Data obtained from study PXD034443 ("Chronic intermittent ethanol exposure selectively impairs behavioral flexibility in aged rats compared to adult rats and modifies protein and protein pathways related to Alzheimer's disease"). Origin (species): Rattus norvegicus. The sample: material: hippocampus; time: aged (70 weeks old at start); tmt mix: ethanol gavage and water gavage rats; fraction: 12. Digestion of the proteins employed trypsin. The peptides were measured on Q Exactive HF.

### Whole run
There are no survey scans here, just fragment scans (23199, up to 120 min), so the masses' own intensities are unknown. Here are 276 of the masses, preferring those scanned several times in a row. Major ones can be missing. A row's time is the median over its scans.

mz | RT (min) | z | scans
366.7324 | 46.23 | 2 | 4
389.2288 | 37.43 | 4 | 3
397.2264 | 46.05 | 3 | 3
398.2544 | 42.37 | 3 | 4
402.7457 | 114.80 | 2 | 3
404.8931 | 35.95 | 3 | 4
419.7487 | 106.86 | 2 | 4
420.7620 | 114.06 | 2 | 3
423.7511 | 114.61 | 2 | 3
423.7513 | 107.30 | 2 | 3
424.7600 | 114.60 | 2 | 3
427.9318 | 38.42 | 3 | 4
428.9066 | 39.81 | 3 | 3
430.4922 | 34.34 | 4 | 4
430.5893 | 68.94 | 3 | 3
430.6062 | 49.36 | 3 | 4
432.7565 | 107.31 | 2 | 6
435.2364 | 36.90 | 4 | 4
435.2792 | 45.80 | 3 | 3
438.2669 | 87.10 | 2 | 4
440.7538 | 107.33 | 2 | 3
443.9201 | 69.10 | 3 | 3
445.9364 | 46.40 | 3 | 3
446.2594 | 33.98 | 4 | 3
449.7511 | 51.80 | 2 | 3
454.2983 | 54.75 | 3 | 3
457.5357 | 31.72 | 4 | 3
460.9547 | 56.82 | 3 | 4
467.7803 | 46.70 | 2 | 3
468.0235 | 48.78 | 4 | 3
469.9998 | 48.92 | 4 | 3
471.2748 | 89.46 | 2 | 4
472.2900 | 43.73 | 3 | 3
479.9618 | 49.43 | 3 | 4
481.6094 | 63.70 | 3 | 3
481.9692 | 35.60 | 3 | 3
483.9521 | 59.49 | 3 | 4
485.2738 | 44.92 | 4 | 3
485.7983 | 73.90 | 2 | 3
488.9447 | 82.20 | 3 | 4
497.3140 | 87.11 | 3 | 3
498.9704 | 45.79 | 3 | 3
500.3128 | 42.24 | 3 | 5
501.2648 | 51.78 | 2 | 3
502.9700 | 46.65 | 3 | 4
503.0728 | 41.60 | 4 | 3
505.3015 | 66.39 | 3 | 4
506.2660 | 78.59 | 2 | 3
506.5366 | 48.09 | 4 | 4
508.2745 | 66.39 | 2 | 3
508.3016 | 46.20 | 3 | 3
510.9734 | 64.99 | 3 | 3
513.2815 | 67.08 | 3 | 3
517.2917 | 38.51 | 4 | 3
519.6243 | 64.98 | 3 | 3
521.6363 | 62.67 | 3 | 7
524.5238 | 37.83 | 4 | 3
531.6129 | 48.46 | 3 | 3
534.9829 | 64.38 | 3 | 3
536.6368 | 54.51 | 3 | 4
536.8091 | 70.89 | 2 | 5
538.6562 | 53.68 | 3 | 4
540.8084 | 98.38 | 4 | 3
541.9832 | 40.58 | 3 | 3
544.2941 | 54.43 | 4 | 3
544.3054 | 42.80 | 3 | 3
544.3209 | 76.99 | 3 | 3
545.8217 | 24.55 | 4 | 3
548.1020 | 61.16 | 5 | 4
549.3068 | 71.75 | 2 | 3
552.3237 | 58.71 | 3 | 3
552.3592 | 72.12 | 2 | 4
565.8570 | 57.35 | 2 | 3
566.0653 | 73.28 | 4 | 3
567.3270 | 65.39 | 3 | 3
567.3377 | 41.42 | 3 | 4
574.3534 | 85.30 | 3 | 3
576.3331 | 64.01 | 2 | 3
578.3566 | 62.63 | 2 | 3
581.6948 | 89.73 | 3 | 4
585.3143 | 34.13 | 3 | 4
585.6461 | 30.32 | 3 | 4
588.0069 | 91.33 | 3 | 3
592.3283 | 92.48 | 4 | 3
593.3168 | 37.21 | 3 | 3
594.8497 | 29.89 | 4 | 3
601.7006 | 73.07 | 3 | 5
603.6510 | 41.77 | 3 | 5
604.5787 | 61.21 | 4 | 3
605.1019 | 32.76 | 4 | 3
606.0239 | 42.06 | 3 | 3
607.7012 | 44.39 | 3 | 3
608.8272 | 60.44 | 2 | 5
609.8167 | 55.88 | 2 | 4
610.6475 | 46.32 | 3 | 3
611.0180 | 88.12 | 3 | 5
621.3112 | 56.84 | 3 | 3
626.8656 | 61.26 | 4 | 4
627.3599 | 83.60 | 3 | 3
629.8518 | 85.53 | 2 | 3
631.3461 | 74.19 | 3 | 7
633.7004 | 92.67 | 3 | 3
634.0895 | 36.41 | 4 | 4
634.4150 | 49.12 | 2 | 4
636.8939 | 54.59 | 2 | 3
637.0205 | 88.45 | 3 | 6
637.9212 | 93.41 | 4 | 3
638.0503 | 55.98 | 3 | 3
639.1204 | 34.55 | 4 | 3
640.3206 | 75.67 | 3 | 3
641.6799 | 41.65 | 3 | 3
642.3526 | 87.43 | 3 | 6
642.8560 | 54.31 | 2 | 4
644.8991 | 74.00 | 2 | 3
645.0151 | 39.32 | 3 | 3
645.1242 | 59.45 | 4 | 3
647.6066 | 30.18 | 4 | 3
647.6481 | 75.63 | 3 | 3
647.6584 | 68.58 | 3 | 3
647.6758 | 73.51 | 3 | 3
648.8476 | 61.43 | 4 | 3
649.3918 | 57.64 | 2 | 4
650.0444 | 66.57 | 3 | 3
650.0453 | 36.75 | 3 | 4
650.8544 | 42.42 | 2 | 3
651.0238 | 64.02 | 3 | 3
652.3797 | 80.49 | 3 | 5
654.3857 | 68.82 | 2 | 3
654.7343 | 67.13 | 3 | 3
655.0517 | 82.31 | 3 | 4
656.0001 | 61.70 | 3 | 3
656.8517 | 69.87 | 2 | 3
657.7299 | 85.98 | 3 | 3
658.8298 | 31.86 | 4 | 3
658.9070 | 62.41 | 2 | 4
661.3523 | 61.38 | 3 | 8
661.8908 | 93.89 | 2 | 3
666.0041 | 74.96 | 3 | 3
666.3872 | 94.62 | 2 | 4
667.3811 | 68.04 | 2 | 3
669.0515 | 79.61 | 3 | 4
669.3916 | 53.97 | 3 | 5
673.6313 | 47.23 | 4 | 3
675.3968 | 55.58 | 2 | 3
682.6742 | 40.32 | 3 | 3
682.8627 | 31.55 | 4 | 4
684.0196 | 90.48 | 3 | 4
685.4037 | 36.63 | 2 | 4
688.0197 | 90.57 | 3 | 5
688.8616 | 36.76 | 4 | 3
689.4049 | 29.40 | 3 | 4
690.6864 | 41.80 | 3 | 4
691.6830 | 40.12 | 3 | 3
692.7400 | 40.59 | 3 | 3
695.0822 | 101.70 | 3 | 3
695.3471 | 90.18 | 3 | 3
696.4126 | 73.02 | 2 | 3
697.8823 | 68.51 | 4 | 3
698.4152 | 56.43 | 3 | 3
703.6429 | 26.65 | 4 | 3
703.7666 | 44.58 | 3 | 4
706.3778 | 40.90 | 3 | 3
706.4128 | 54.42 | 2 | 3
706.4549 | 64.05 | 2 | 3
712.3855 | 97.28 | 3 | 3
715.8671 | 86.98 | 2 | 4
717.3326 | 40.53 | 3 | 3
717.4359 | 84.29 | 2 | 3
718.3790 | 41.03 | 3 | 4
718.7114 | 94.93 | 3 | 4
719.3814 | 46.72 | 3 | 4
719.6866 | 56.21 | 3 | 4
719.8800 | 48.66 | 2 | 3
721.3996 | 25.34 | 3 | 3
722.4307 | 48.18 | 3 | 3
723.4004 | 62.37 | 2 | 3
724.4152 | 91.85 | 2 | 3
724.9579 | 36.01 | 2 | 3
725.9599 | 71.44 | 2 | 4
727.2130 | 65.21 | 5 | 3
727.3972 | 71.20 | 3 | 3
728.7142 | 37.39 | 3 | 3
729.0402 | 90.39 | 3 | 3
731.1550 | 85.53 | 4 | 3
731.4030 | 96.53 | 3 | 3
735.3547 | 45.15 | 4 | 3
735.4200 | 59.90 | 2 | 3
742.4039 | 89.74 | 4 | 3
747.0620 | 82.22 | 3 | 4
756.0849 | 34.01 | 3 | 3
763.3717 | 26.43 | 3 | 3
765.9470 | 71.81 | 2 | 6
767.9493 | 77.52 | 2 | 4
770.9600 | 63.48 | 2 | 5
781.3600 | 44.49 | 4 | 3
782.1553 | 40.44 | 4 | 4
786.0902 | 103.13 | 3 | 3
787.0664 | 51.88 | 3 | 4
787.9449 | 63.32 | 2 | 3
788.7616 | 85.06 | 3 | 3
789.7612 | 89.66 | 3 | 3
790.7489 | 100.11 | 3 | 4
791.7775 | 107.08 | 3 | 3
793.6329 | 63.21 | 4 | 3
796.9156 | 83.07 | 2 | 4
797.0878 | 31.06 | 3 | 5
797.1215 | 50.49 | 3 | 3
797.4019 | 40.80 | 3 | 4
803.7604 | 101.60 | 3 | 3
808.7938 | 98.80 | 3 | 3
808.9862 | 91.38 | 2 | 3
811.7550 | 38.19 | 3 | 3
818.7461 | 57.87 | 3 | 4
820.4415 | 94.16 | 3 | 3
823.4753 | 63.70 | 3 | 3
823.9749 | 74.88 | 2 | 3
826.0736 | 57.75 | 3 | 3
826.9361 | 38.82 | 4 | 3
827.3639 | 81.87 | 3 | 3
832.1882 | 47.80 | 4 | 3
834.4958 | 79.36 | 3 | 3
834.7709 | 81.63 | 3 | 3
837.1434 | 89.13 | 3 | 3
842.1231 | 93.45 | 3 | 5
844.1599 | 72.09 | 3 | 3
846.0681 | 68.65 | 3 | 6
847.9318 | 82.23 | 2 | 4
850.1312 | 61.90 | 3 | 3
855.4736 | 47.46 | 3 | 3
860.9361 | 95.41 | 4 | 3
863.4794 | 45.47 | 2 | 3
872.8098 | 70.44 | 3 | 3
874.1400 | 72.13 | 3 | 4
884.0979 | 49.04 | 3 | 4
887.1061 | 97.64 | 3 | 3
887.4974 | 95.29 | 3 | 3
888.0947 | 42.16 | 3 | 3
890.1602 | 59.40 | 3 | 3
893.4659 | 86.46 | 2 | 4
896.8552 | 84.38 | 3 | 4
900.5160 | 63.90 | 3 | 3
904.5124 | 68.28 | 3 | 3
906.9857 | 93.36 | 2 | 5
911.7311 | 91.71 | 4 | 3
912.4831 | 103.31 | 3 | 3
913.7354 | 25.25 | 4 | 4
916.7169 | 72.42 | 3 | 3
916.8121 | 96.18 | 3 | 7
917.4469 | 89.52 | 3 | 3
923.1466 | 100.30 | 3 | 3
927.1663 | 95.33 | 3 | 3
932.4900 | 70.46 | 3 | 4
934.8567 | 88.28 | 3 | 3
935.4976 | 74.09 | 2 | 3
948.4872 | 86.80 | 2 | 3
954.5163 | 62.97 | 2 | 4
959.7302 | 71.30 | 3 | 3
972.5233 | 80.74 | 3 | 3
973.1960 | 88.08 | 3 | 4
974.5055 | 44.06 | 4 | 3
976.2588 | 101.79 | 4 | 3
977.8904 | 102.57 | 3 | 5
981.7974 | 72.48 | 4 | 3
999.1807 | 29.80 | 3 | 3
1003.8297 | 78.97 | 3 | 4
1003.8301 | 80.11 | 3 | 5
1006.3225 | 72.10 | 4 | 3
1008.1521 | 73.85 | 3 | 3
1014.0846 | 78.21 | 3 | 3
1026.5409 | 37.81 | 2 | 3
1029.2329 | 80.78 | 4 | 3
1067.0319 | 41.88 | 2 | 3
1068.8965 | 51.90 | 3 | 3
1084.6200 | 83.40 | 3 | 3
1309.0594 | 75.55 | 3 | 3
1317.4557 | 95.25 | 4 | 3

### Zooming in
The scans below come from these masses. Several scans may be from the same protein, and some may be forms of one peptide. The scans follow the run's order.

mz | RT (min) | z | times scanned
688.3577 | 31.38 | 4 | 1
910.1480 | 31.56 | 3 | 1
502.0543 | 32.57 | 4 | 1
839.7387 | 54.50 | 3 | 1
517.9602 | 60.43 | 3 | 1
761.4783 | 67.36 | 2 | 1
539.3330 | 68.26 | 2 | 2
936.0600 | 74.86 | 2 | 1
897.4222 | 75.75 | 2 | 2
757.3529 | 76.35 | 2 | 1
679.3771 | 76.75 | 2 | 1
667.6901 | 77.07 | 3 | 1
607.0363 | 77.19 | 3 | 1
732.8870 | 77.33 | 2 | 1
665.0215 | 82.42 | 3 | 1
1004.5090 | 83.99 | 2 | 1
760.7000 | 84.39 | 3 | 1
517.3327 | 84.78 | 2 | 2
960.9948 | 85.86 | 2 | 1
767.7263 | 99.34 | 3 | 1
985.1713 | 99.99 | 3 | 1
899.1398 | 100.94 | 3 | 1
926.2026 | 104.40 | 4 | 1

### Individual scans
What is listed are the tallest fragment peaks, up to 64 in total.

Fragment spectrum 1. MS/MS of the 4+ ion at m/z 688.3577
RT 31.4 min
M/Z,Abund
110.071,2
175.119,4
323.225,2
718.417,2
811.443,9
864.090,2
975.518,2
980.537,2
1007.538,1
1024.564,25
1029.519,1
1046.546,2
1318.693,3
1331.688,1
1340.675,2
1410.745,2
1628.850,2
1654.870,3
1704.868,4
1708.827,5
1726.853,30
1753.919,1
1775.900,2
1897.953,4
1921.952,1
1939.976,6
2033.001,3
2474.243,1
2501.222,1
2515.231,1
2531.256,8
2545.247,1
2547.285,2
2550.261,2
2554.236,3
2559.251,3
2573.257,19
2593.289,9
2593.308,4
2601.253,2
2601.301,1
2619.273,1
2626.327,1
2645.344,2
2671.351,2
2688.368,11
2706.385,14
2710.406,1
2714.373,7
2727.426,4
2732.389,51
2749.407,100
Best hit: (+304.21)-RQEGAETLELSADGRPVTTHTR with a sodium ion in place of a proton (+21.982 Da) (unlocalised)
Conf.: 40%
Also possible: none close
Assigned peaks:
  110.071 H immonium
  175.119 y(1)
  718.417 b(3)
  811.443 y(7)
  975.518 b(6)
  1007.538 y(9)-NH3
  1024.564 y(9)
  1318.693 b(9)
  1726.853 b(13)
  1775.900 y(16)
  1921.952 b(15)-H2O
  1939.976 b(15)
  2033.001 y(19)
  2559.251 b(21)-NH3

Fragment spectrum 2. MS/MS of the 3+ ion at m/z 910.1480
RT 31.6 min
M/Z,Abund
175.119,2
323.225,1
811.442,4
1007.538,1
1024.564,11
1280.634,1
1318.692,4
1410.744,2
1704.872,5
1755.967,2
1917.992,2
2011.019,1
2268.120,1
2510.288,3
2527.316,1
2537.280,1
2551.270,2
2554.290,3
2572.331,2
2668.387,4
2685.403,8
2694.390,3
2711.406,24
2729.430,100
Best hit: (+304.21)-RQEGAETLELSADGRPVTTHTR
Conf.: 90%
Also possible: none close
Assigned peaks:
  175.119 y(1)
  811.442 y(7)
  1007.538 y(9)-NH3
  1024.564 y(9)
  1280.634 y(12)-NH3
  1318.692 b(9)
  1410.744 y(13)
  1704.872 b(13)
  1917.992 b(15)
  2011.019 y(19)
  2268.120 y(21)
  2537.280 b(21)-NH3

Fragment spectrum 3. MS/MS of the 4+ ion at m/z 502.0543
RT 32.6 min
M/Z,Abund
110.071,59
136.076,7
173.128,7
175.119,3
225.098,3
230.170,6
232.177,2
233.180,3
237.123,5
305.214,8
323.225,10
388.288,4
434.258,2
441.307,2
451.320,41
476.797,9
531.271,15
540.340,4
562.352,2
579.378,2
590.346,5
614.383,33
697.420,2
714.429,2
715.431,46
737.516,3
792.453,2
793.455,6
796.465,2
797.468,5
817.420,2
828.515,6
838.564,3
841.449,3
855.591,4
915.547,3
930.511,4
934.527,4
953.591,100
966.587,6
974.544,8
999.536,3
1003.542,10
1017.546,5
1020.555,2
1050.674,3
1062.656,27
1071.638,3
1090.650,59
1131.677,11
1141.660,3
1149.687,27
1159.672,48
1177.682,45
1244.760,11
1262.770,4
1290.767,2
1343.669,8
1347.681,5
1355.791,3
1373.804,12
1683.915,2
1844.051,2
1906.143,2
Best hit: (+304.21)-K(+304.21)TDHSITYK(+304.21)
Conf.: 99%
Also possible: none close
Assigned peaks:
  110.071 H immonium
  136.076 Y immonium
  225.098 int. HS
  305.214 cleaved tag
  451.320 y(1)
  614.383 y(2)
  697.420 y(3)-H2O
  715.431 y(3)
  737.516 b(1)
  828.515 y(4)
  838.564 b(2)
  915.547 y(5)
  953.591 b(3)
  1062.656 a(4)
  1090.650 b(4)
  1149.687 a(5)
  1159.672 b(5)-H2O
  1177.682 b(5)
  1262.770 a(6)
  1290.767 b(6)
  1373.804 b(7)-H2O

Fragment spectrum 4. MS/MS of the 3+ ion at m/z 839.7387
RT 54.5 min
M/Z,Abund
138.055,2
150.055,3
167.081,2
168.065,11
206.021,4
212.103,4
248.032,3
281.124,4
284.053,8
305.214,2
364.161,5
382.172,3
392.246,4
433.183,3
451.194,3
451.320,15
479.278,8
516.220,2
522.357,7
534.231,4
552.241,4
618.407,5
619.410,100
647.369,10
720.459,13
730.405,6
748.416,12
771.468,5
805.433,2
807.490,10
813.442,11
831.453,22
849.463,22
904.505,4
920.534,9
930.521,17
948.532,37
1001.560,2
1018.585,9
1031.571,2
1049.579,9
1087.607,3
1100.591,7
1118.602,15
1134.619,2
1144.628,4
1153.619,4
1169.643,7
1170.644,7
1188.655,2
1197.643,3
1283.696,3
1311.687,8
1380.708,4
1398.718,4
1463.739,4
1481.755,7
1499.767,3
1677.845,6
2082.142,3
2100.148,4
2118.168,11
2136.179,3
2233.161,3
Best hit: none found

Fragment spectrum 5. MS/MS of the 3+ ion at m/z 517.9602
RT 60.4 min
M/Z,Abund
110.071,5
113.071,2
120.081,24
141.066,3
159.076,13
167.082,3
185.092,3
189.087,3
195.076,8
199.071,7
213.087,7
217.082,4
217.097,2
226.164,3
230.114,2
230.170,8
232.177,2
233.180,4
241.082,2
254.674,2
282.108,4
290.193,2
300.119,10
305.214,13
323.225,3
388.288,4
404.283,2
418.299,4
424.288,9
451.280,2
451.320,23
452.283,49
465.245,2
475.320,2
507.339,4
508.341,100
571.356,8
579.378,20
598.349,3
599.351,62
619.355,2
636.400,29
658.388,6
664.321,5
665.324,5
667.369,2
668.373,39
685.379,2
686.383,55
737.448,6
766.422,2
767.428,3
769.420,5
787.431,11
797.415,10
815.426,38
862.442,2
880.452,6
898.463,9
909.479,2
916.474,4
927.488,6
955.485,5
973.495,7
Best hit: (+304.21)-FFSETGAGK(+304.21)
Conf.: 99%
Also possible: none close
Assigned peaks:
  120.081 F immonium
  141.066 int. TG-H2O
  159.076 int. TG
  189.087 int. SE-CO
  199.071 int. SE-H2O
  217.082 int. SE
  226.164 y(1)(2+)
  230.114 int. TGA
  254.674 y(2)(2+)
  290.193 y(3)(2+)
  305.214 cleaved tag
  424.288 a(1)
  451.320 y(1)
  452.283 b(1)
  508.341 y(2)
  571.356 a(2)
  579.378 y(3)
  599.351 b(2)
  636.400 y(4)
  658.388 a(3)
  668.373 b(3)-H2O
  686.383 b(3)
  737.448 y(5)
  787.431 a(4)
  797.415 b(4)-H2O
  815.426 b(4)
  898.463 b(5)-H2O
  916.474 b(5)
  955.485 b(6)-H2O
  973.495 b(6)

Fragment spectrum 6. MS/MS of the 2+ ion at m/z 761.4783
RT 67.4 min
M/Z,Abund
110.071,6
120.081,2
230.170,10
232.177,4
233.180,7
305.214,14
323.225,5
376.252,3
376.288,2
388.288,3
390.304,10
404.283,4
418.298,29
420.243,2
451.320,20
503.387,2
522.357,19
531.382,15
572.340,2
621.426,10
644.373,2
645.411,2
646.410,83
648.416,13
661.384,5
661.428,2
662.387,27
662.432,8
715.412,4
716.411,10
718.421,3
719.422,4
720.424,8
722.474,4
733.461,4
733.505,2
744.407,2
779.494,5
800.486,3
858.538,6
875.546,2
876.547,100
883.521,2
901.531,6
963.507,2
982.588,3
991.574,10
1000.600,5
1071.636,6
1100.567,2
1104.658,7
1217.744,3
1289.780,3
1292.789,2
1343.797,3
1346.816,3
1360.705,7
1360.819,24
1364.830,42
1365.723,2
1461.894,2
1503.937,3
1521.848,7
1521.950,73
Best hit: (+304.21)-LLDPGTVAK(+304.21)
Conf.: 99%
Also possible: none close
Assigned peaks:
  305.214 cleaved tag
  390.304 a(1)
  418.298 b(1)
  451.320 y(1)
  503.387 a(2)
  522.357 y(2)
  531.382 b(2)
  621.426 y(3)
  646.410 b(3)
  722.474 y(4)
  779.494 y(5)
  800.486 b(5)
  858.538 y(6)-H2O
  876.547 y(6)
  883.521 b(6)-H2O
  901.531 b(6)
  982.588 b(7)-H2O
  991.574 y(7)
  1000.600 b(7)
  1071.636 b(8)
  1104.658 y(8)
  1521.950 p

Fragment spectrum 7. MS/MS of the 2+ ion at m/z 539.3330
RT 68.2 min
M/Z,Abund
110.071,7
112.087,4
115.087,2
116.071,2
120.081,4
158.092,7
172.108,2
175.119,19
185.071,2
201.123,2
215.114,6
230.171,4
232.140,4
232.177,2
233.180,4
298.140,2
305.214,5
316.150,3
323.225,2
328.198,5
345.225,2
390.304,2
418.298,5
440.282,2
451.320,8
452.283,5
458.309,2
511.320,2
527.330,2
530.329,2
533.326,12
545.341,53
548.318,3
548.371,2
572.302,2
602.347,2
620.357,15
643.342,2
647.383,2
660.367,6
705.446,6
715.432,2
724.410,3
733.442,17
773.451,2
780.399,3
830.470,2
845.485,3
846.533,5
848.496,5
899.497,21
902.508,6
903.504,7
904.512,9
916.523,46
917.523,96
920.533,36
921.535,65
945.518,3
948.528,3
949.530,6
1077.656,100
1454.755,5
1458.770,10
Best hit: (+304.21)-LDSIIGR
Conf.: 85%
Also possible: (+304.21)-IDSLLGR (prob. 5%); (+304.21)-IDSILGR (prob. 5%)
Assigned peaks (first sequence):
  112.087 R-NH3 immonium
  158.092 y(1)-NH3
  175.119 y(1)
  215.114 y(2)-NH3
  232.140 y(2)
  298.140 int. DSI-H2O
  305.214 cleaved tag
  316.150 int. DSI
  328.198 y(3)-NH3
  345.225 y(3)
  390.304 a(1)
  418.298 b(1)
  458.309 y(4)
  527.330 y(5)-H2O
  530.329 p-H2O(2+)
  533.326 b(2)
  545.341 y(5)
  602.347 b(3)-H2O
  620.357 b(3)
  643.342 y(6)-NH3
  660.367 y(6)
  705.446 a(4)
  715.432 b(4)-H2O
  733.442 b(4)
  846.533 b(5)
  1077.656 p

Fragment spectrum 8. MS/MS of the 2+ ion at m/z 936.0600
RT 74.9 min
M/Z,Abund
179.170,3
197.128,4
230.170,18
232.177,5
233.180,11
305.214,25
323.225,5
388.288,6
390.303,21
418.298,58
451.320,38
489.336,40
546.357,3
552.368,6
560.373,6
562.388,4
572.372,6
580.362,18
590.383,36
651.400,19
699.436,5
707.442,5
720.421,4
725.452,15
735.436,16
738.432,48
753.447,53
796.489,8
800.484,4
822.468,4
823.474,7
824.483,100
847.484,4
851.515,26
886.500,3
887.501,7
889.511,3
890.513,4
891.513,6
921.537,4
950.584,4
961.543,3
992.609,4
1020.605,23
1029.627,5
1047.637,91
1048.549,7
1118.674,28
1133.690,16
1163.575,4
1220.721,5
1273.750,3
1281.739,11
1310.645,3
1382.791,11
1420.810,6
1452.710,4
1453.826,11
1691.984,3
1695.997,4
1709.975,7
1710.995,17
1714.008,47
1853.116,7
Best hit: (+304.21)-LATYAPVISAEK(+304.21)
Conf.: 99%
Also possible: none close
Assigned peaks:
  197.128 int. PV
  305.214 cleaved tag
  390.303 a(1)
  418.298 b(1)
  451.320 y(1)
  489.336 b(2)
  562.388 a(3)
  572.372 b(3)-H2O
  580.362 y(2)
  590.383 b(3)
  651.400 y(3)
  720.421 y(4)-H2O
  725.452 a(4)
  735.436 b(4)-H2O
  738.432 y(4)
  753.447 b(4)
  796.489 a(5)
  824.483 b(5)
  851.515 y(5)
  921.537 b(6)
  950.584 y(6)
  992.609 a(7)
  1020.605 b(7)
  1029.627 y(7)-H2O
  1047.637 y(7)
  1118.674 y(8)
  1133.690 b(8)
  1220.721 b(9)
  1273.750 b(10)-H2O
  1281.739 y(9)
  1382.791 y(10)
  1420.810 b(11)
  1453.826 y(11)

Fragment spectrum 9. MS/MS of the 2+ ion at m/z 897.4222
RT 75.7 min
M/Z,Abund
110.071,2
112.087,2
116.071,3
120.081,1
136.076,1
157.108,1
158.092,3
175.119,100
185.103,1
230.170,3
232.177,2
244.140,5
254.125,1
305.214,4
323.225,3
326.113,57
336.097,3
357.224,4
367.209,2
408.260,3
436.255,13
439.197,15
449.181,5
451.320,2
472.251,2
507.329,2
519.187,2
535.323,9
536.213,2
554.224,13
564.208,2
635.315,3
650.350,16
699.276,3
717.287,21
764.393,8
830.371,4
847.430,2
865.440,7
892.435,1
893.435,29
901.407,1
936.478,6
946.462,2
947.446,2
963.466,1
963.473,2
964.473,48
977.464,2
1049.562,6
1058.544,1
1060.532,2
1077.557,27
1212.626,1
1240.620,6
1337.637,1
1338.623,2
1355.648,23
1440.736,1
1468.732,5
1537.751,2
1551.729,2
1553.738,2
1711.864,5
Best hit: (+304.21)-MVDNEAIYDIC(+47.98)R
Conf.: 90%
Also possible: none close
Assigned peaks:
  112.087 R-NH3 immonium
  136.076 Y immonium
  157.108 y(1)-H2O
  158.092 y(1)-NH3
  175.119 y(1)
  305.214 cleaved tag
  326.113 y(2)
  408.260 a(1)
  436.255 b(1)
  439.197 y(3)
  507.329 a(2)
  535.323 b(2)
  536.213 y(4)-H2O
  554.224 y(4)
  650.350 b(3)
  699.276 y(5)-H2O
  717.287 y(5)
  764.393 b(4)
  830.371 y(6)
  865.440 a(5)
  893.435 b(5)
  901.407 y(7)
  936.478 a(6)
  946.462 b(6)-H2O
  947.446 b(6)-NH3
  964.473 b(6)
  1049.562 a(7)
  1060.532 b(7)-NH3
  1077.557 b(7)
  1212.626 a(8)
  1240.620 b(8)
  1337.637 b(9)-H2O
  1338.623 b(9)-NH3
  1355.648 b(9)
  1440.736 a(10)
  1468.732 b(10)

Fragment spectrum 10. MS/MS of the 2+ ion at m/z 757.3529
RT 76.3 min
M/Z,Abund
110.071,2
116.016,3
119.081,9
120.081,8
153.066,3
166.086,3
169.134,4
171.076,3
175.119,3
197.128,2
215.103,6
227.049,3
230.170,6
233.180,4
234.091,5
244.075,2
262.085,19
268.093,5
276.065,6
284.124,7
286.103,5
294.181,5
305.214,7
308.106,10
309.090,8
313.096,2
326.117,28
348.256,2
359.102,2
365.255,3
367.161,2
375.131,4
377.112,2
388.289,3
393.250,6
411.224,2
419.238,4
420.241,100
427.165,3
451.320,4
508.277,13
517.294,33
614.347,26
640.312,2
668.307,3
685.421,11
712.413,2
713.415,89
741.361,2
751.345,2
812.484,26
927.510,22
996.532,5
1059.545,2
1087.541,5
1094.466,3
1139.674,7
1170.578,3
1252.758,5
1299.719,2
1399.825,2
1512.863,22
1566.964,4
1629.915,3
Best hit: (+304.21)-DPPVVDC(+57.02)TC(+57.02)F
Conf.: 99%
Also possible: none close
Assigned peaks:
  120.081 F immonium
  166.086 y(1)
  169.134 int. PV-CO
  197.128 int. PV
  215.103 int. VD
  234.091 int. C(+57.02)T-CO
  244.075 int. C(+57.02)T-H2O
  262.085 int. C(+57.02)T
  276.065 int. DC(+57.02)
  294.181 int. PPV
  305.214 cleaved tag
  308.106 y(2)-H2O
  326.117 y(2)
  359.102 int. DC(+57.02)T-H2O
  375.131 int. VDC(+57.02)
  377.112 int. DC(+57.02)T
  393.250 int. PPVV
  411.224 int. PVVD
  420.241 b(1)
  427.165 y(3)
  508.277 int. PPVVD
  517.294 b(2)
  614.347 b(3)
  668.307 int. PPVVDC(+57.02)
  685.421 a(4)
  713.415 b(4)
  812.484 b(5)
  927.510 b(6)
  1059.545 a(7)
  1087.541 b(7)
  1094.466 y(9)
  1170.578 b(8)-H2O

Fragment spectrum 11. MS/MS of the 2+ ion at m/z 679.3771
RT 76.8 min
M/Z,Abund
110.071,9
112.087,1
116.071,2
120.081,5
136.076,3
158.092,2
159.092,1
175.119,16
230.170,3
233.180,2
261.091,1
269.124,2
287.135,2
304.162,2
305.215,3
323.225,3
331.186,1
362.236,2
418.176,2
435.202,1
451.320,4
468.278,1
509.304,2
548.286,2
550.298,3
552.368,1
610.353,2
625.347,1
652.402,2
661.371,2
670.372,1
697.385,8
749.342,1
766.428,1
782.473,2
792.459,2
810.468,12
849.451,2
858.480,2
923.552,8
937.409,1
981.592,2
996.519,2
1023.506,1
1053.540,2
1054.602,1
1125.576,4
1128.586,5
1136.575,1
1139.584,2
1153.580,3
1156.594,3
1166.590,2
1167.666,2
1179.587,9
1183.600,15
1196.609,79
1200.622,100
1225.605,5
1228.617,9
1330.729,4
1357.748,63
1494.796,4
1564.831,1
Best hit: (+304.21)-GFTSLLMER
Conf.: 99%
Also possible: none close
Assigned peaks:
  112.087 R-NH3 immonium
  120.081 F immonium
  158.092 y(1)-NH3
  175.119 y(1)
  287.135 y(2)-NH3
  304.162 y(2)
  305.215 cleaved tag
  331.186 y(5)(2+)
  362.236 b(1)
  418.176 y(3)-NH3
  435.202 y(3)
  509.304 b(2)
  548.286 y(4)
  610.353 b(3)
  661.371 y(5)
  670.372 p-H2O(2+)
  697.385 b(4)
  782.473 a(5)
  792.459 b(5)-H2O
  810.468 b(5)
  849.451 y(7)
  923.552 b(6)
  996.519 y(8)
  1054.602 b(7)
  1357.748 p

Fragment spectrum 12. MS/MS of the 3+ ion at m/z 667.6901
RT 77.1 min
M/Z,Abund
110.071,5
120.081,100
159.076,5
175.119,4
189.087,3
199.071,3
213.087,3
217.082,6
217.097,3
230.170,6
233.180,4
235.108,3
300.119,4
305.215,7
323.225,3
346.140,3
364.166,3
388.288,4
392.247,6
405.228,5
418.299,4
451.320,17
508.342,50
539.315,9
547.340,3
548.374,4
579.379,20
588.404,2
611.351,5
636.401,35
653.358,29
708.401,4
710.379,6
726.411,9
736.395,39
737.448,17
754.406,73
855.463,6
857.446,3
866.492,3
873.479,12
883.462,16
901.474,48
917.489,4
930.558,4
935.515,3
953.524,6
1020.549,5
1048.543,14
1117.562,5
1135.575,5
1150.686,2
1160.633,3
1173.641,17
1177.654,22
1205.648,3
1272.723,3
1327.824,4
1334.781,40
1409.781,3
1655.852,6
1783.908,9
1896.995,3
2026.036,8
Against scan 5, this peptide measures about 449.19 Da heavier. Shared peaks include that scan's y(1), y(2), y(3), y(4) and y(5). Shifted by that mass: scan 5's b(1) to 901.474 (b(5) here), b(2) to 1048.543 (b(6) here), b(3) to 1135.575 (b(7) here).
Best hit: (+304.21)-SFNTFFSETGAGK(+304.21)
Conf.: 99%
Also possible: none close
Assigned peaks:
  120.081 F immonium
  159.076 int. TG
  189.087 int. SE-CO
  199.071 int. SE-H2O
  217.082 int. SE
  217.097 int. FS-H2O
  235.108 int. FS
  305.215 cleaved tag
  392.247 b(1)
  451.320 y(1)
  508.342 y(2)
  539.315 b(2)
  579.379 y(3)
  636.401 y(4)
  653.358 b(3)
  726.411 a(4)
  736.395 b(4)-H2O
  737.448 y(5)
  754.406 b(4)
  866.492 y(6)
  873.479 a(5)
  883.462 b(5)-H2O
  901.474 b(5)
  935.515 y(7)-H2O
  953.524 y(7)
  1020.549 a(6)
  1048.543 b(6)
  1117.562 b(7)-H2O
  1135.575 b(7)

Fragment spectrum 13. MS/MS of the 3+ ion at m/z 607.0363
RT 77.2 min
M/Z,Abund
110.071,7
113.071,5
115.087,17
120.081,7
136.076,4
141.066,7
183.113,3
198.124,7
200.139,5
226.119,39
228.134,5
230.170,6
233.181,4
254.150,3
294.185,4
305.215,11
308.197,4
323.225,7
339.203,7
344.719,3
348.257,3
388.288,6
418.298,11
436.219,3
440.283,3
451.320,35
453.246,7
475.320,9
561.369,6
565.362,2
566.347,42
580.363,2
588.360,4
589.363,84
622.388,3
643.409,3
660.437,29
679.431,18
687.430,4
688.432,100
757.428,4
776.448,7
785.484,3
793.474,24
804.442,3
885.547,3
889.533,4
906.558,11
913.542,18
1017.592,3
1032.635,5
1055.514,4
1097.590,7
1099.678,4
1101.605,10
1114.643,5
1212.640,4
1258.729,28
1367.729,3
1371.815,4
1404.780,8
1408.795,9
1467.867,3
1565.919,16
Best hit: (+304.21)-LGNVPQLNLDK(+304.21)
Conf.: 99%
Also possible: none close
Assigned peaks:
  198.124 int. PQ-CO
  200.139 int. LN-CO
  226.119 int. PQ
  228.134 int. LN
  305.215 cleaved tag
  339.203 int. PQL
  418.298 b(1)
  451.320 y(1)
  453.246 int. PQLN
  475.320 b(2)
  561.369 a(3)
  566.347 y(2)
  589.363 b(3)
  660.437 a(4)
  679.431 y(3)
  688.432 b(4)
  776.448 y(4)-NH3
  785.484 b(5)
  793.474 y(4)
  885.547 a(6)
  889.533 y(5)-NH3
  906.558 y(5)
  913.542 b(6)
  1017.592 y(6)-NH3
  1114.643 y(7)-NH3

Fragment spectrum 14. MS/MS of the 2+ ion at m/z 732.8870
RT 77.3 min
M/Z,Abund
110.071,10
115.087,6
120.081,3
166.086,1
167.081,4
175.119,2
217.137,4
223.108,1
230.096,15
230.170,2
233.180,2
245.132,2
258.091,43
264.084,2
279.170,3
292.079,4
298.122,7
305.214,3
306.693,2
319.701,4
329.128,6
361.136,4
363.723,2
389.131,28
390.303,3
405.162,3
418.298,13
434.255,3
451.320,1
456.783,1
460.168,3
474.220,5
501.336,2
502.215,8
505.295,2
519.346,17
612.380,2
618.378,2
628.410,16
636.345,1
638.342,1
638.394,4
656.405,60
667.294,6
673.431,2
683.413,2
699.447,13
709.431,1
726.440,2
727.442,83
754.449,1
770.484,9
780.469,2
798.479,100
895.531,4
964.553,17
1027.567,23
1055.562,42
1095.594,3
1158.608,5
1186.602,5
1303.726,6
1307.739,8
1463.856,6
Best hit: (+304.21)-LTHAAPC(+57.02)MLF
Conf.: 99%
Also possible: none close
Assigned peaks:
  110.071 H immonium
  120.081 F immonium
  166.086 y(1)
  217.137 int. ML-CO
  230.096 int. PC(+57.02)-CO
  245.132 int. ML
  258.091 int. PC(+57.02)
  264.084 int. C(+57.02)M-CO
  279.170 y(2)
  292.079 int. C(+57.02)M
  305.214 cleaved tag
  329.128 int. APC(+57.02)
  389.131 int. PC(+57.02)M
  390.303 a(1)
  405.162 int. C(+57.02)ML
  418.298 b(1)
  460.168 int. APC(+57.02)M
  501.336 b(2)-H2O
  502.215 int. PC(+57.02)ML
  519.346 b(2)
  628.410 a(3)
  638.394 b(3)-H2O
  656.405 b(3)
  667.294 y(5)
  699.447 a(4)
  709.431 b(4)-H2O
  727.442 b(4)
  770.484 a(5)
  780.469 b(5)-H2O
  798.479 b(5)
  895.531 b(6)
  1027.567 a(7)
  1055.562 b(7)
  1158.608 a(8)
  1186.602 b(8)

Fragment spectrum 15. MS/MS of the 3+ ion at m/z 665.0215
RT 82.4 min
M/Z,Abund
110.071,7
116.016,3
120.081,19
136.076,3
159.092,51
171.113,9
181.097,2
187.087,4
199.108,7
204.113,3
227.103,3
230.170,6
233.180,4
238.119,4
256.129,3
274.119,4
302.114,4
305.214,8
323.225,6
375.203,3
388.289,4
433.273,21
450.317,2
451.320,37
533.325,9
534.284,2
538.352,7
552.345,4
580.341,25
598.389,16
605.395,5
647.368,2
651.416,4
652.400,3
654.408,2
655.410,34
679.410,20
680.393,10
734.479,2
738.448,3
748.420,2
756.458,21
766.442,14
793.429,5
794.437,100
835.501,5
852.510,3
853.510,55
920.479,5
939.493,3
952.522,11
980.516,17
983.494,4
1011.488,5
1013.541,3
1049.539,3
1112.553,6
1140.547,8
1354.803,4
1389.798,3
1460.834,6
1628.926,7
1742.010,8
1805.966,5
Best hit: (+304.21)-QFVDWC(+57.02)PTGFK(+304.21)
Conf.: 99%
Also possible: none close
Assigned peaks:
  120.081 F immonium
  159.092 W immonium
  171.113 int. PT-CO
  181.097 int. PT-H2O
  199.108 int. PT
  238.119 int. PTG-H2O
  256.129 int. PTG
  274.119 int. DW-CO
  302.114 int. DW
  305.214 cleaved tag
  433.273 b(1)
  451.320 y(1)
  552.345 a(2)
  580.341 b(2)
  598.389 y(2)
  651.416 a(3)
  655.410 y(3)
  679.410 b(3)
  738.448 y(4)-H2O
  756.458 y(4)
  766.442 a(4)
  794.437 b(4)
  835.501 y(5)-H2O
  853.510 y(5)
  952.522 a(5)
  980.516 b(5)
  1013.541 y(6)
  1112.553 a(6)
  1140.547 b(6)

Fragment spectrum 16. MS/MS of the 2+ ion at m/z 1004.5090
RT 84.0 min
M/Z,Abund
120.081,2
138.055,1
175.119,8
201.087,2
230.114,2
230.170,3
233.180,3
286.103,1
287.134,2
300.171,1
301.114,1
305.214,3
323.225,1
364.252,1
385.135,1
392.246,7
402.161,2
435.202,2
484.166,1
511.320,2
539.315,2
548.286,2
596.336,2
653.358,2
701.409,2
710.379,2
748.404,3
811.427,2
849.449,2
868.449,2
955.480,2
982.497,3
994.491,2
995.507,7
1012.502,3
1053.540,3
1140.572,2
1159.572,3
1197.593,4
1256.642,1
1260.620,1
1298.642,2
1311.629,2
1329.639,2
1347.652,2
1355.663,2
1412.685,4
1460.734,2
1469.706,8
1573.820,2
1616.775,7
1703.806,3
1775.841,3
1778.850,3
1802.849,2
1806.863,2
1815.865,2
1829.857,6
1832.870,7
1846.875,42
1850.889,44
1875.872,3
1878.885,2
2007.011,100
Relative to scan 11, this peptide measures about 650.26 Da heavier. The peaks in common include that scan's y(1), y(3), y(4) and y(7). Shifted by that mass: scan 11's b(1) to 1012.502 (b(9) here), b(2) to 1159.572 (b(10) here), b(3) to 1260.620 (b(11) here), b(4) to 1347.652 (b(12) here), b(5) to 1460.734 (b(13) here).
Best hit: (+304.21)-SFGGGTGSGFTSLLMER
Conf.: 99%
Also possible: none close
Assigned peaks:
  120.081 F immonium
  175.119 y(1)
  287.134 y(2)-NH3
  305.214 cleaved tag
  364.252 a(1)
  392.246 b(1)
  435.202 y(3)
  511.320 a(2)
  539.315 b(2)
  548.286 y(4)
  596.336 b(3)
  653.358 b(4)
  710.379 b(5)
  748.404 y(6)
  811.427 b(6)
  849.449 y(7)
  868.449 b(7)
  955.480 b(8)
  994.491 b(9)-H2O
  995.507 p-H2O(2+)
  1012.502 b(9)
  1053.540 y(9)
  1140.572 y(10)
  1159.572 b(10)
  1197.593 y(11)
  1260.620 b(11)
  1298.642 y(12)
  1329.639 b(12)-H2O
  1347.652 b(12)
  1355.663 y(13)
  1412.685 y(14)
  1460.734 b(13)
  1469.706 y(15)
  1573.820 b(14)
  1616.775 y(16)

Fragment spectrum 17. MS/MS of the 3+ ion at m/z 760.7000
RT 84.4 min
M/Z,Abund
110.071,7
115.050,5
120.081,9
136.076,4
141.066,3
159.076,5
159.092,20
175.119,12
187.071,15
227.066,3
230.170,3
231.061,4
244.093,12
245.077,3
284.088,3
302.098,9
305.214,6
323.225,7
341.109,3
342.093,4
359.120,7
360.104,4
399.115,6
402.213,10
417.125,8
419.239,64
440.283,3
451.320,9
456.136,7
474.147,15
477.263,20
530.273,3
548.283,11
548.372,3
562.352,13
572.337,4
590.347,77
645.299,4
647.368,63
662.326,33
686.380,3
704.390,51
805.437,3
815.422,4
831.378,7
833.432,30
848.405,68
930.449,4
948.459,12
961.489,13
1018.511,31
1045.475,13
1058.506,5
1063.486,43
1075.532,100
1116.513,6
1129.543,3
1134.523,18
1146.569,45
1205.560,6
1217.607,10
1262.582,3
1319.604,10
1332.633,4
Best hit: (+304.21)-N(+0.98)GLGGEDDAAGGLWNEPFR
Conf.: 98%
Also possible: none close
Assigned peaks:
  115.050 int. GG
  120.081 F immonium
  159.076 int. GE-CO
  159.092 W immonium
  175.119 y(1)
  187.071 int. GE
  227.066 int. ED-H2O
  231.061 int. DD
  244.093 int. NE
  245.077 int. ED
  284.088 int. GED-H2O
  302.098 int. GED
  305.214 cleaved tag
  342.093 int. EDD-H2O
  359.120 int. GGED
  360.104 int. EDD
  402.213 y(3)-NH3
  417.125 int. GEDD
  419.239 y(3)
  477.263 b(2)
  530.273 y(4)-H2O
  548.283 y(4)
  562.352 a(3)
  572.337 b(3)-H2O
  590.347 b(3)
  645.299 y(5)-NH3
  647.368 b(4)
  662.326 y(5)
  686.380 b(5)-H2O
  704.390 b(5)
  805.437 a(6)
  815.422 b(6)-H2O
  831.378 y(6)-NH3
  833.432 b(6)
  848.405 y(6)
  930.449 b(7)-H2O
  948.459 b(7)
  961.489 y(7)
  1018.511 y(8)
  1045.475 b(8)-H2O
  1058.506 y(9)-NH3
  1063.486 b(8)
  1075.532 y(9)
  1116.513 b(9)-H2O
  1129.543 y(10)-NH3
  1134.523 b(9)
  1146.569 y(10)
  1205.560 b(10)
  1217.607 y(11)
  1262.582 b(11)
  1319.604 b(12)
  1332.633 y(12)

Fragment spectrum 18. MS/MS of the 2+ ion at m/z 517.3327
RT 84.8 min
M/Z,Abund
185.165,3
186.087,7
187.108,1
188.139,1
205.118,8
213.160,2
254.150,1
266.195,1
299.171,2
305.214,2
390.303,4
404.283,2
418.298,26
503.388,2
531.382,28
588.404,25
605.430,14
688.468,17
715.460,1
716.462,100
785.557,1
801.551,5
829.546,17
Best hit: (+304.21)-LIGQIVS
Conf.: 95%
Also possible: none close
Assigned peaks:
  185.165 int. IV-CO
  186.087 int. GQ
  187.108 y(2)-H2O
  205.118 y(2)
  213.160 int. IV
  299.171 int. IGQ
  305.214 cleaved tag
  390.303 a(1)
  418.298 b(1)
  503.388 a(2)
  531.382 b(2)
  588.404 b(3)
  688.468 a(4)
  716.462 b(4)
  801.551 a(5)
  829.546 b(5)

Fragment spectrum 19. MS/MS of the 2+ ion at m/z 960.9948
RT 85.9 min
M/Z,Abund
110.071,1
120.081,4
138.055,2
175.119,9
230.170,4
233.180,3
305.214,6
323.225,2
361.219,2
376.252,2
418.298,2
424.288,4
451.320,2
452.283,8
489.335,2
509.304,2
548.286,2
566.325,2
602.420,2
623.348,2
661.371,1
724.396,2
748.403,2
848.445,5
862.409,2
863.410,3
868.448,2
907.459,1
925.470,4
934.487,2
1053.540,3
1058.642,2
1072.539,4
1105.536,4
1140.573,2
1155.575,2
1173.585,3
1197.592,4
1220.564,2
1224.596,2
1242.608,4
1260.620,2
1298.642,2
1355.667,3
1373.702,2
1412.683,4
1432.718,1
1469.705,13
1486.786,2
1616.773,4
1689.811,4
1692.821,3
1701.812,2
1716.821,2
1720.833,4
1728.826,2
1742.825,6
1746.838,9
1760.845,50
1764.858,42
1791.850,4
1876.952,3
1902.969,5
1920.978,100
Against scan 16, this peptide measures about 87.03 Da lighter. Shared peaks include that scan's y(6), y(9), y(10), y(11), y(12), y(13), y(14) and y(15). Shifted by that mass: that scan's b(2) to 452.283 (b(1) here), b(3) to 509.304 (b(2) here), b(4) to 566.325 (b(3) here), b(5) to 623.348 (b(4) here), b(6) to 724.396 (b(5) here).
Best hit: (+304.21)-FGGGTGSGFTSLLMER
Conf.: 99%
Also possible: none close
Assigned peaks:
  120.081 F immonium
  175.119 y(1)
  305.214 cleaved tag
  424.288 a(1)
  452.283 b(1)
  509.304 b(2)
  548.286 y(4)
  566.325 b(3)
  623.348 b(4)
  661.371 y(5)
  724.396 b(5)
  748.403 y(6)
  868.448 b(7)
  907.459 b(8)-H2O
  925.470 b(8)
  1053.540 y(9)
  1072.539 b(9)
  1140.573 y(10)
  1155.575 b(10)-H2O
  1173.585 b(10)
  1197.592 y(11)
  1242.608 b(11)-H2O
  1260.620 b(11)
  1298.642 y(12)
  1355.667 y(13)
  1373.702 b(12)
  1412.683 y(14)
  1469.705 y(15)
  1486.786 b(13)
  1920.978 p

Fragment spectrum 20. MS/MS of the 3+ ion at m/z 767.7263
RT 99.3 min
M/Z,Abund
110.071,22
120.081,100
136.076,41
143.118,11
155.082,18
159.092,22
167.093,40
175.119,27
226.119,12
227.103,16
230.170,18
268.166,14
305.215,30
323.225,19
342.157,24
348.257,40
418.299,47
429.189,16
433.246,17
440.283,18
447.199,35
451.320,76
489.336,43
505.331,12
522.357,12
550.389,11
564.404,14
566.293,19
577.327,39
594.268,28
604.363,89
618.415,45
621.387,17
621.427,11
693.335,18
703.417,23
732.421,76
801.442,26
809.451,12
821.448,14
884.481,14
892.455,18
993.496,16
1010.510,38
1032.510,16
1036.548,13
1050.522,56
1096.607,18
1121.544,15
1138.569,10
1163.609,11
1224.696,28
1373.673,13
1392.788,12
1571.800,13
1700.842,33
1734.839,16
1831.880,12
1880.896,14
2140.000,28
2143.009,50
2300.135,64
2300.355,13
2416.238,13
Best hit: (+304.21)-LADQC(+57.02)TGLQGFLVFHSFG
Conf.: 99%
Also possible: none close
Assigned peaks:
  110.071 H immonium
  120.081 F immonium
  305.215 cleaved tag
  418.299 b(1)
  429.189 y(4)-H2O
  447.199 y(4)
  489.336 b(2)
  594.268 y(5)
  604.363 b(3)
  693.335 y(6)
  732.421 b(4)
  892.455 b(5)
  993.496 b(6)
  1010.510 y(9)
  1032.510 b(7)-H2O
  1050.522 b(7)
  1121.544 y(10)-NH3
  1138.569 y(10)
  1163.609 b(8)

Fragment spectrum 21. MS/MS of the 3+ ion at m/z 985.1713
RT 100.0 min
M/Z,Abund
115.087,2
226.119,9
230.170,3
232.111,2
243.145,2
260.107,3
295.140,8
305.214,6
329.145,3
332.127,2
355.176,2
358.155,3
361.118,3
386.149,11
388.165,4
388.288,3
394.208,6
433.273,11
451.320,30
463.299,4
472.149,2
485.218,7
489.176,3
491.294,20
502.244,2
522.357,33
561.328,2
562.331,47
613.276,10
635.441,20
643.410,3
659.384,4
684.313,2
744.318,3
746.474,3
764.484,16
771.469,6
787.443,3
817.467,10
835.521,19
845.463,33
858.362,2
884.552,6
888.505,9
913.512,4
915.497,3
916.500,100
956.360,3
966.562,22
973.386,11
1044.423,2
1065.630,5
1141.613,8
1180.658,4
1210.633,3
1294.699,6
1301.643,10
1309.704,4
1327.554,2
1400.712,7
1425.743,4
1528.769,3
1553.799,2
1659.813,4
Best hit: (+304.21)-WAPWAPQC(+57.02)VQMNDVMAELAK(+304.21)
Conf.: 99%
Also possible: none close
Assigned peaks:
  226.119 int. PQ
  232.111 int. C(+57.02)V-CO
  260.107 int. C(+57.02)V
  305.214 cleaved tag
  329.145 int. NDV
  332.127 int. MAE
  355.176 int. APW
  361.118 int. MND
  386.149 int. PQC(+57.02)
  388.165 int. QC(+57.02)V
  451.320 y(1)
  463.299 a(1)
  485.218 int. PQC(+57.02)V
  489.176 int. QMND
  491.294 b(1)
  522.357 y(2)
  562.331 b(2)
  613.276 int. PQC(+57.02)VQ
  635.441 y(3)
  659.384 b(3)
  744.318 int. PQC(+57.02)VQM
  746.474 y(4)-H2O
  764.484 y(4)
  817.467 a(4)
  835.521 y(5)
  845.463 b(4)
  888.505 a(5)
  916.500 b(5)
  966.562 y(6)
  1065.630 y(7)
  1141.613 b(7)
  1180.658 y(8)
  1294.699 y(9)
  1301.643 b(8)
  1400.712 b(9)
  1425.743 y(10)
  1528.769 b(10)
  1553.799 y(11)
  1659.813 b(11)

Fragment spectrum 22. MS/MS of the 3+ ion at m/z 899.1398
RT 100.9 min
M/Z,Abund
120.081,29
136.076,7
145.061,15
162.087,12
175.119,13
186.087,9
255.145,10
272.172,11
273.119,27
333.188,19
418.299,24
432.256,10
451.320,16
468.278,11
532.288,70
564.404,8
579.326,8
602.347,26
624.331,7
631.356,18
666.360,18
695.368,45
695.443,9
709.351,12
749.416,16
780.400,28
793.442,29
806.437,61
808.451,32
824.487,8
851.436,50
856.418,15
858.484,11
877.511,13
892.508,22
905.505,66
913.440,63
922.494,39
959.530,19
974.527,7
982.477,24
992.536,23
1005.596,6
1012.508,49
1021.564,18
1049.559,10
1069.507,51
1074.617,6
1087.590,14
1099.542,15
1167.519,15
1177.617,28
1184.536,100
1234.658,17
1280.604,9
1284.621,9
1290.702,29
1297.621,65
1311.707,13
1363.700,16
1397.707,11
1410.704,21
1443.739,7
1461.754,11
Best hit: (+304.21)-FDGALNVDLT(-18.01)EFQTNLVPYPR
Conf.: 50%
Also possible: (+304.21)-FDGALNVD(-18.01)LTEFQTNLVPYPR (prob. 35%)
Assigned peaks (first sequence):
  120.081 F immonium
  136.076 Y immonium
  175.119 y(1)
  255.145 y(2)-NH3
  272.172 y(2)
  532.288 y(4)
  624.331 b(3)
  631.356 y(5)
  695.368 b(4)
  808.451 b(5)
  858.484 y(7)
  922.494 b(6)
  959.530 y(8)
  1021.564 b(7)
  1087.590 y(9)
  1234.658 y(10)
  1363.700 y(11)
  1443.739 b(11)-H2O
  1461.754 b(11)

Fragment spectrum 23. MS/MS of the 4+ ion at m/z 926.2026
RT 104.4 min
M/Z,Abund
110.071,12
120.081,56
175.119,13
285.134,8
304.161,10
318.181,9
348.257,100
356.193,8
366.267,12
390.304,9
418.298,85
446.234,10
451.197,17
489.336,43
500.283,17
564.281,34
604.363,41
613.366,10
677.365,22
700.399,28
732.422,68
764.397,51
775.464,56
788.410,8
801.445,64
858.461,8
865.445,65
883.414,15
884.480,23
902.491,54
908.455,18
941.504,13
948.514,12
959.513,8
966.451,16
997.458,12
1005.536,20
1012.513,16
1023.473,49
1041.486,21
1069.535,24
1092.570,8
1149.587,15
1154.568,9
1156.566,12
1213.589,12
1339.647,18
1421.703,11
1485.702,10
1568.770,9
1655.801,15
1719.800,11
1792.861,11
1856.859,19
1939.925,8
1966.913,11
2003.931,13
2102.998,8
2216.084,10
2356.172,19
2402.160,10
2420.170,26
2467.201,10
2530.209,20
Relative to scan 20, the neutral mass is about 1400.62 Da heavier. Shared peaks include that scan's b(1), b(2), b(3) and b(4).
Best hit: (+304.21)-LADQC(+47.98)TGLQGFLVFHSFGGGTGSGFTSLLM(+15.99)ER
Conf.: 90%
Also possible: none close
Assigned peaks:
  110.071 H immonium
  120.081 F immonium
  175.119 y(1)
  285.134 int. FH
  304.161 y(2)
  318.181 int. GFL
  356.193 int. GLQG
  390.304 a(1)
  418.298 b(1)
  451.197 y(3)
  489.336 b(2)
  500.283 y(4)-CH4SO
  564.281 y(4)
  604.363 b(3)
  613.366 y(5)-CH4SO
  677.365 y(5)
  700.399 y(6)-CH4SO
  732.422 b(4)
  764.397 y(6)
  801.445 y(7)-CH4SO
  865.445 y(7)
  883.414 b(5)
  948.514 y(8)-CH4SO
  966.451 b(6)-H2O
  1005.536 y(9)-CH4SO
  1012.513 y(8)
  1023.473 b(7)-H2O
  1041.486 b(7)
  1069.535 y(9)
  1092.570 y(10)-CH4SO
  1149.587 y(11)-CH4SO
  1154.568 b(8)
  1156.566 y(10)
  1213.589 y(11)
  1339.647 b(10)
  1421.703 y(15)-CH4SO
  1485.702 y(15)
  1568.770 y(16)-CH4SO
  1655.801 y(17)-CH4SO
  1719.800 y(17)
  1792.861 y(18)-CH4SO
  1856.859 y(18)
  1939.925 y(19)-CH4SO
  2003.931 y(19)
  2102.998 y(20)
  2216.084 y(21)
  2356.172 y(23)-CH4SO
  2402.160 y(23)-H2O
  2420.170 y(23)
  2530.209 y(24)-H2O

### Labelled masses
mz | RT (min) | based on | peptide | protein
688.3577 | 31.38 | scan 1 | (+304.21)-RQEGAETLELSADGRPVTTHTR + a sodium ion in place of a proton (+21.982 Da) (site open) (only a guess) | Slc17a7, if the peptide is right
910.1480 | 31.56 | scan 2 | (+304.21)-RQEGAETLELSADGRPVTTHTR | Slc17a7
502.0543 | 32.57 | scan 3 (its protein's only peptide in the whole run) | (+304.21)-K(+304.21)TDHSITYK(+304.21) | Nrp2 (rests on one peptide)
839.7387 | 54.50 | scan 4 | unknown | -
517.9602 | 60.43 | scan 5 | (+304.21)-FFSETGAGK(+304.21) | Tuba1a (or a close relative)
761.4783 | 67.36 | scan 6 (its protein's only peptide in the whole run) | (+304.21)-LLDPGTVAK(+304.21) | Nudt16 (rests on one peptide)
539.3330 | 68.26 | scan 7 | (+304.21)-LDSIIGR | Ppp1ca (or a close relative)
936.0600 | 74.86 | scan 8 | (+304.21)-LATYAPVISAEK(+304.21) | Tuba1a (or a close relative)
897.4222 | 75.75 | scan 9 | (+304.21)-MVDNEAIYDIC(+47.98)R | Tuba1a (or a close relative)
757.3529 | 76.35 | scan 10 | (+304.21)-DPPVVDC(+57.02)TC(+57.02)F | Slc17a7
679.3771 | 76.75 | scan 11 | (+304.21)-GFTSLLMER | Tuba1a (or a close relative)
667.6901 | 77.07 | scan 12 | (+304.21)-SFNTFFSETGAGK(+304.21) | Tuba1a (or a close relative)
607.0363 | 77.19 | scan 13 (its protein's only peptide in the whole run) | (+304.21)-LGNVPQLNLDK(+304.21) | Parg (rests on one peptide)
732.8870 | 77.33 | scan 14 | (+304.21)-LTHAAPC(+57.02)MLF | Glrx3
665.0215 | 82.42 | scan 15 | (+304.21)-QFVDWC(+57.02)PTGFK(+304.21) | Tuba1a (or a close relative)
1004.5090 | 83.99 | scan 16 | (+304.21)-SFGGGTGSGFTSLLMER | Tuba1a (or a close relative)
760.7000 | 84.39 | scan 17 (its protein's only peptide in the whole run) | (+304.21)-N(+0.98)GLGGEDDAAGGLWNEPFR | Gba2 (rests on one peptide)
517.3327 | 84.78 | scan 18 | (+304.21)-LIGQIVS | Tuba1a (or a close relative)
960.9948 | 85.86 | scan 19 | (+304.21)-FGGGTGSGFTSLLMER | Tuba1a (or a close relative)
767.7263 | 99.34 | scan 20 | (+304.21)-LADQC(+57.02)TGLQGFLVFHSFG | Tuba1a (or a close relative)
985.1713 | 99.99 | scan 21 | (+304.21)-WAPWAPQC(+57.02)VQMNDVMAELAK(+304.21) | Glrx3
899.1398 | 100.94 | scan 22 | (+304.21)-FDGALNVDLT(-18.01)EFQTNLVPYPR (site uncertain) | Tuba1a (or a close relative)
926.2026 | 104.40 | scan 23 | (+304.21)-LADQC(+47.98)TGLQGFLVFHSFGGGTGSGFTSLLM(+15.99)ER | Tuba1a (or a close relative)

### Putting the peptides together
- Scans 2 and 10: 2 peptides of Vesicular glutamate transporter 1 (Slc17a7, Q62634). These scans cover residues 26-57 of its 560 residues. Scan 1 may belong here too.
- Scans 5, 8, 9, 11, 12, 15, 16, 18, 19, 20, 22 and 23: 12 peptides of Tubulin alpha-1A chain (Tuba1a, P68370). These scans cover residues 48-60, 125-156, 203-214, 230-236, 244-264, 269-280 and 342-352 of its 451 residues. Each could also come from a close relative.
- Scans 14 and 21: 2 peptides of Glutaredoxin-3 (Glrx3, Q9JLZ1). These scans cover residues 41-60 and 142-151 of its 337 residues.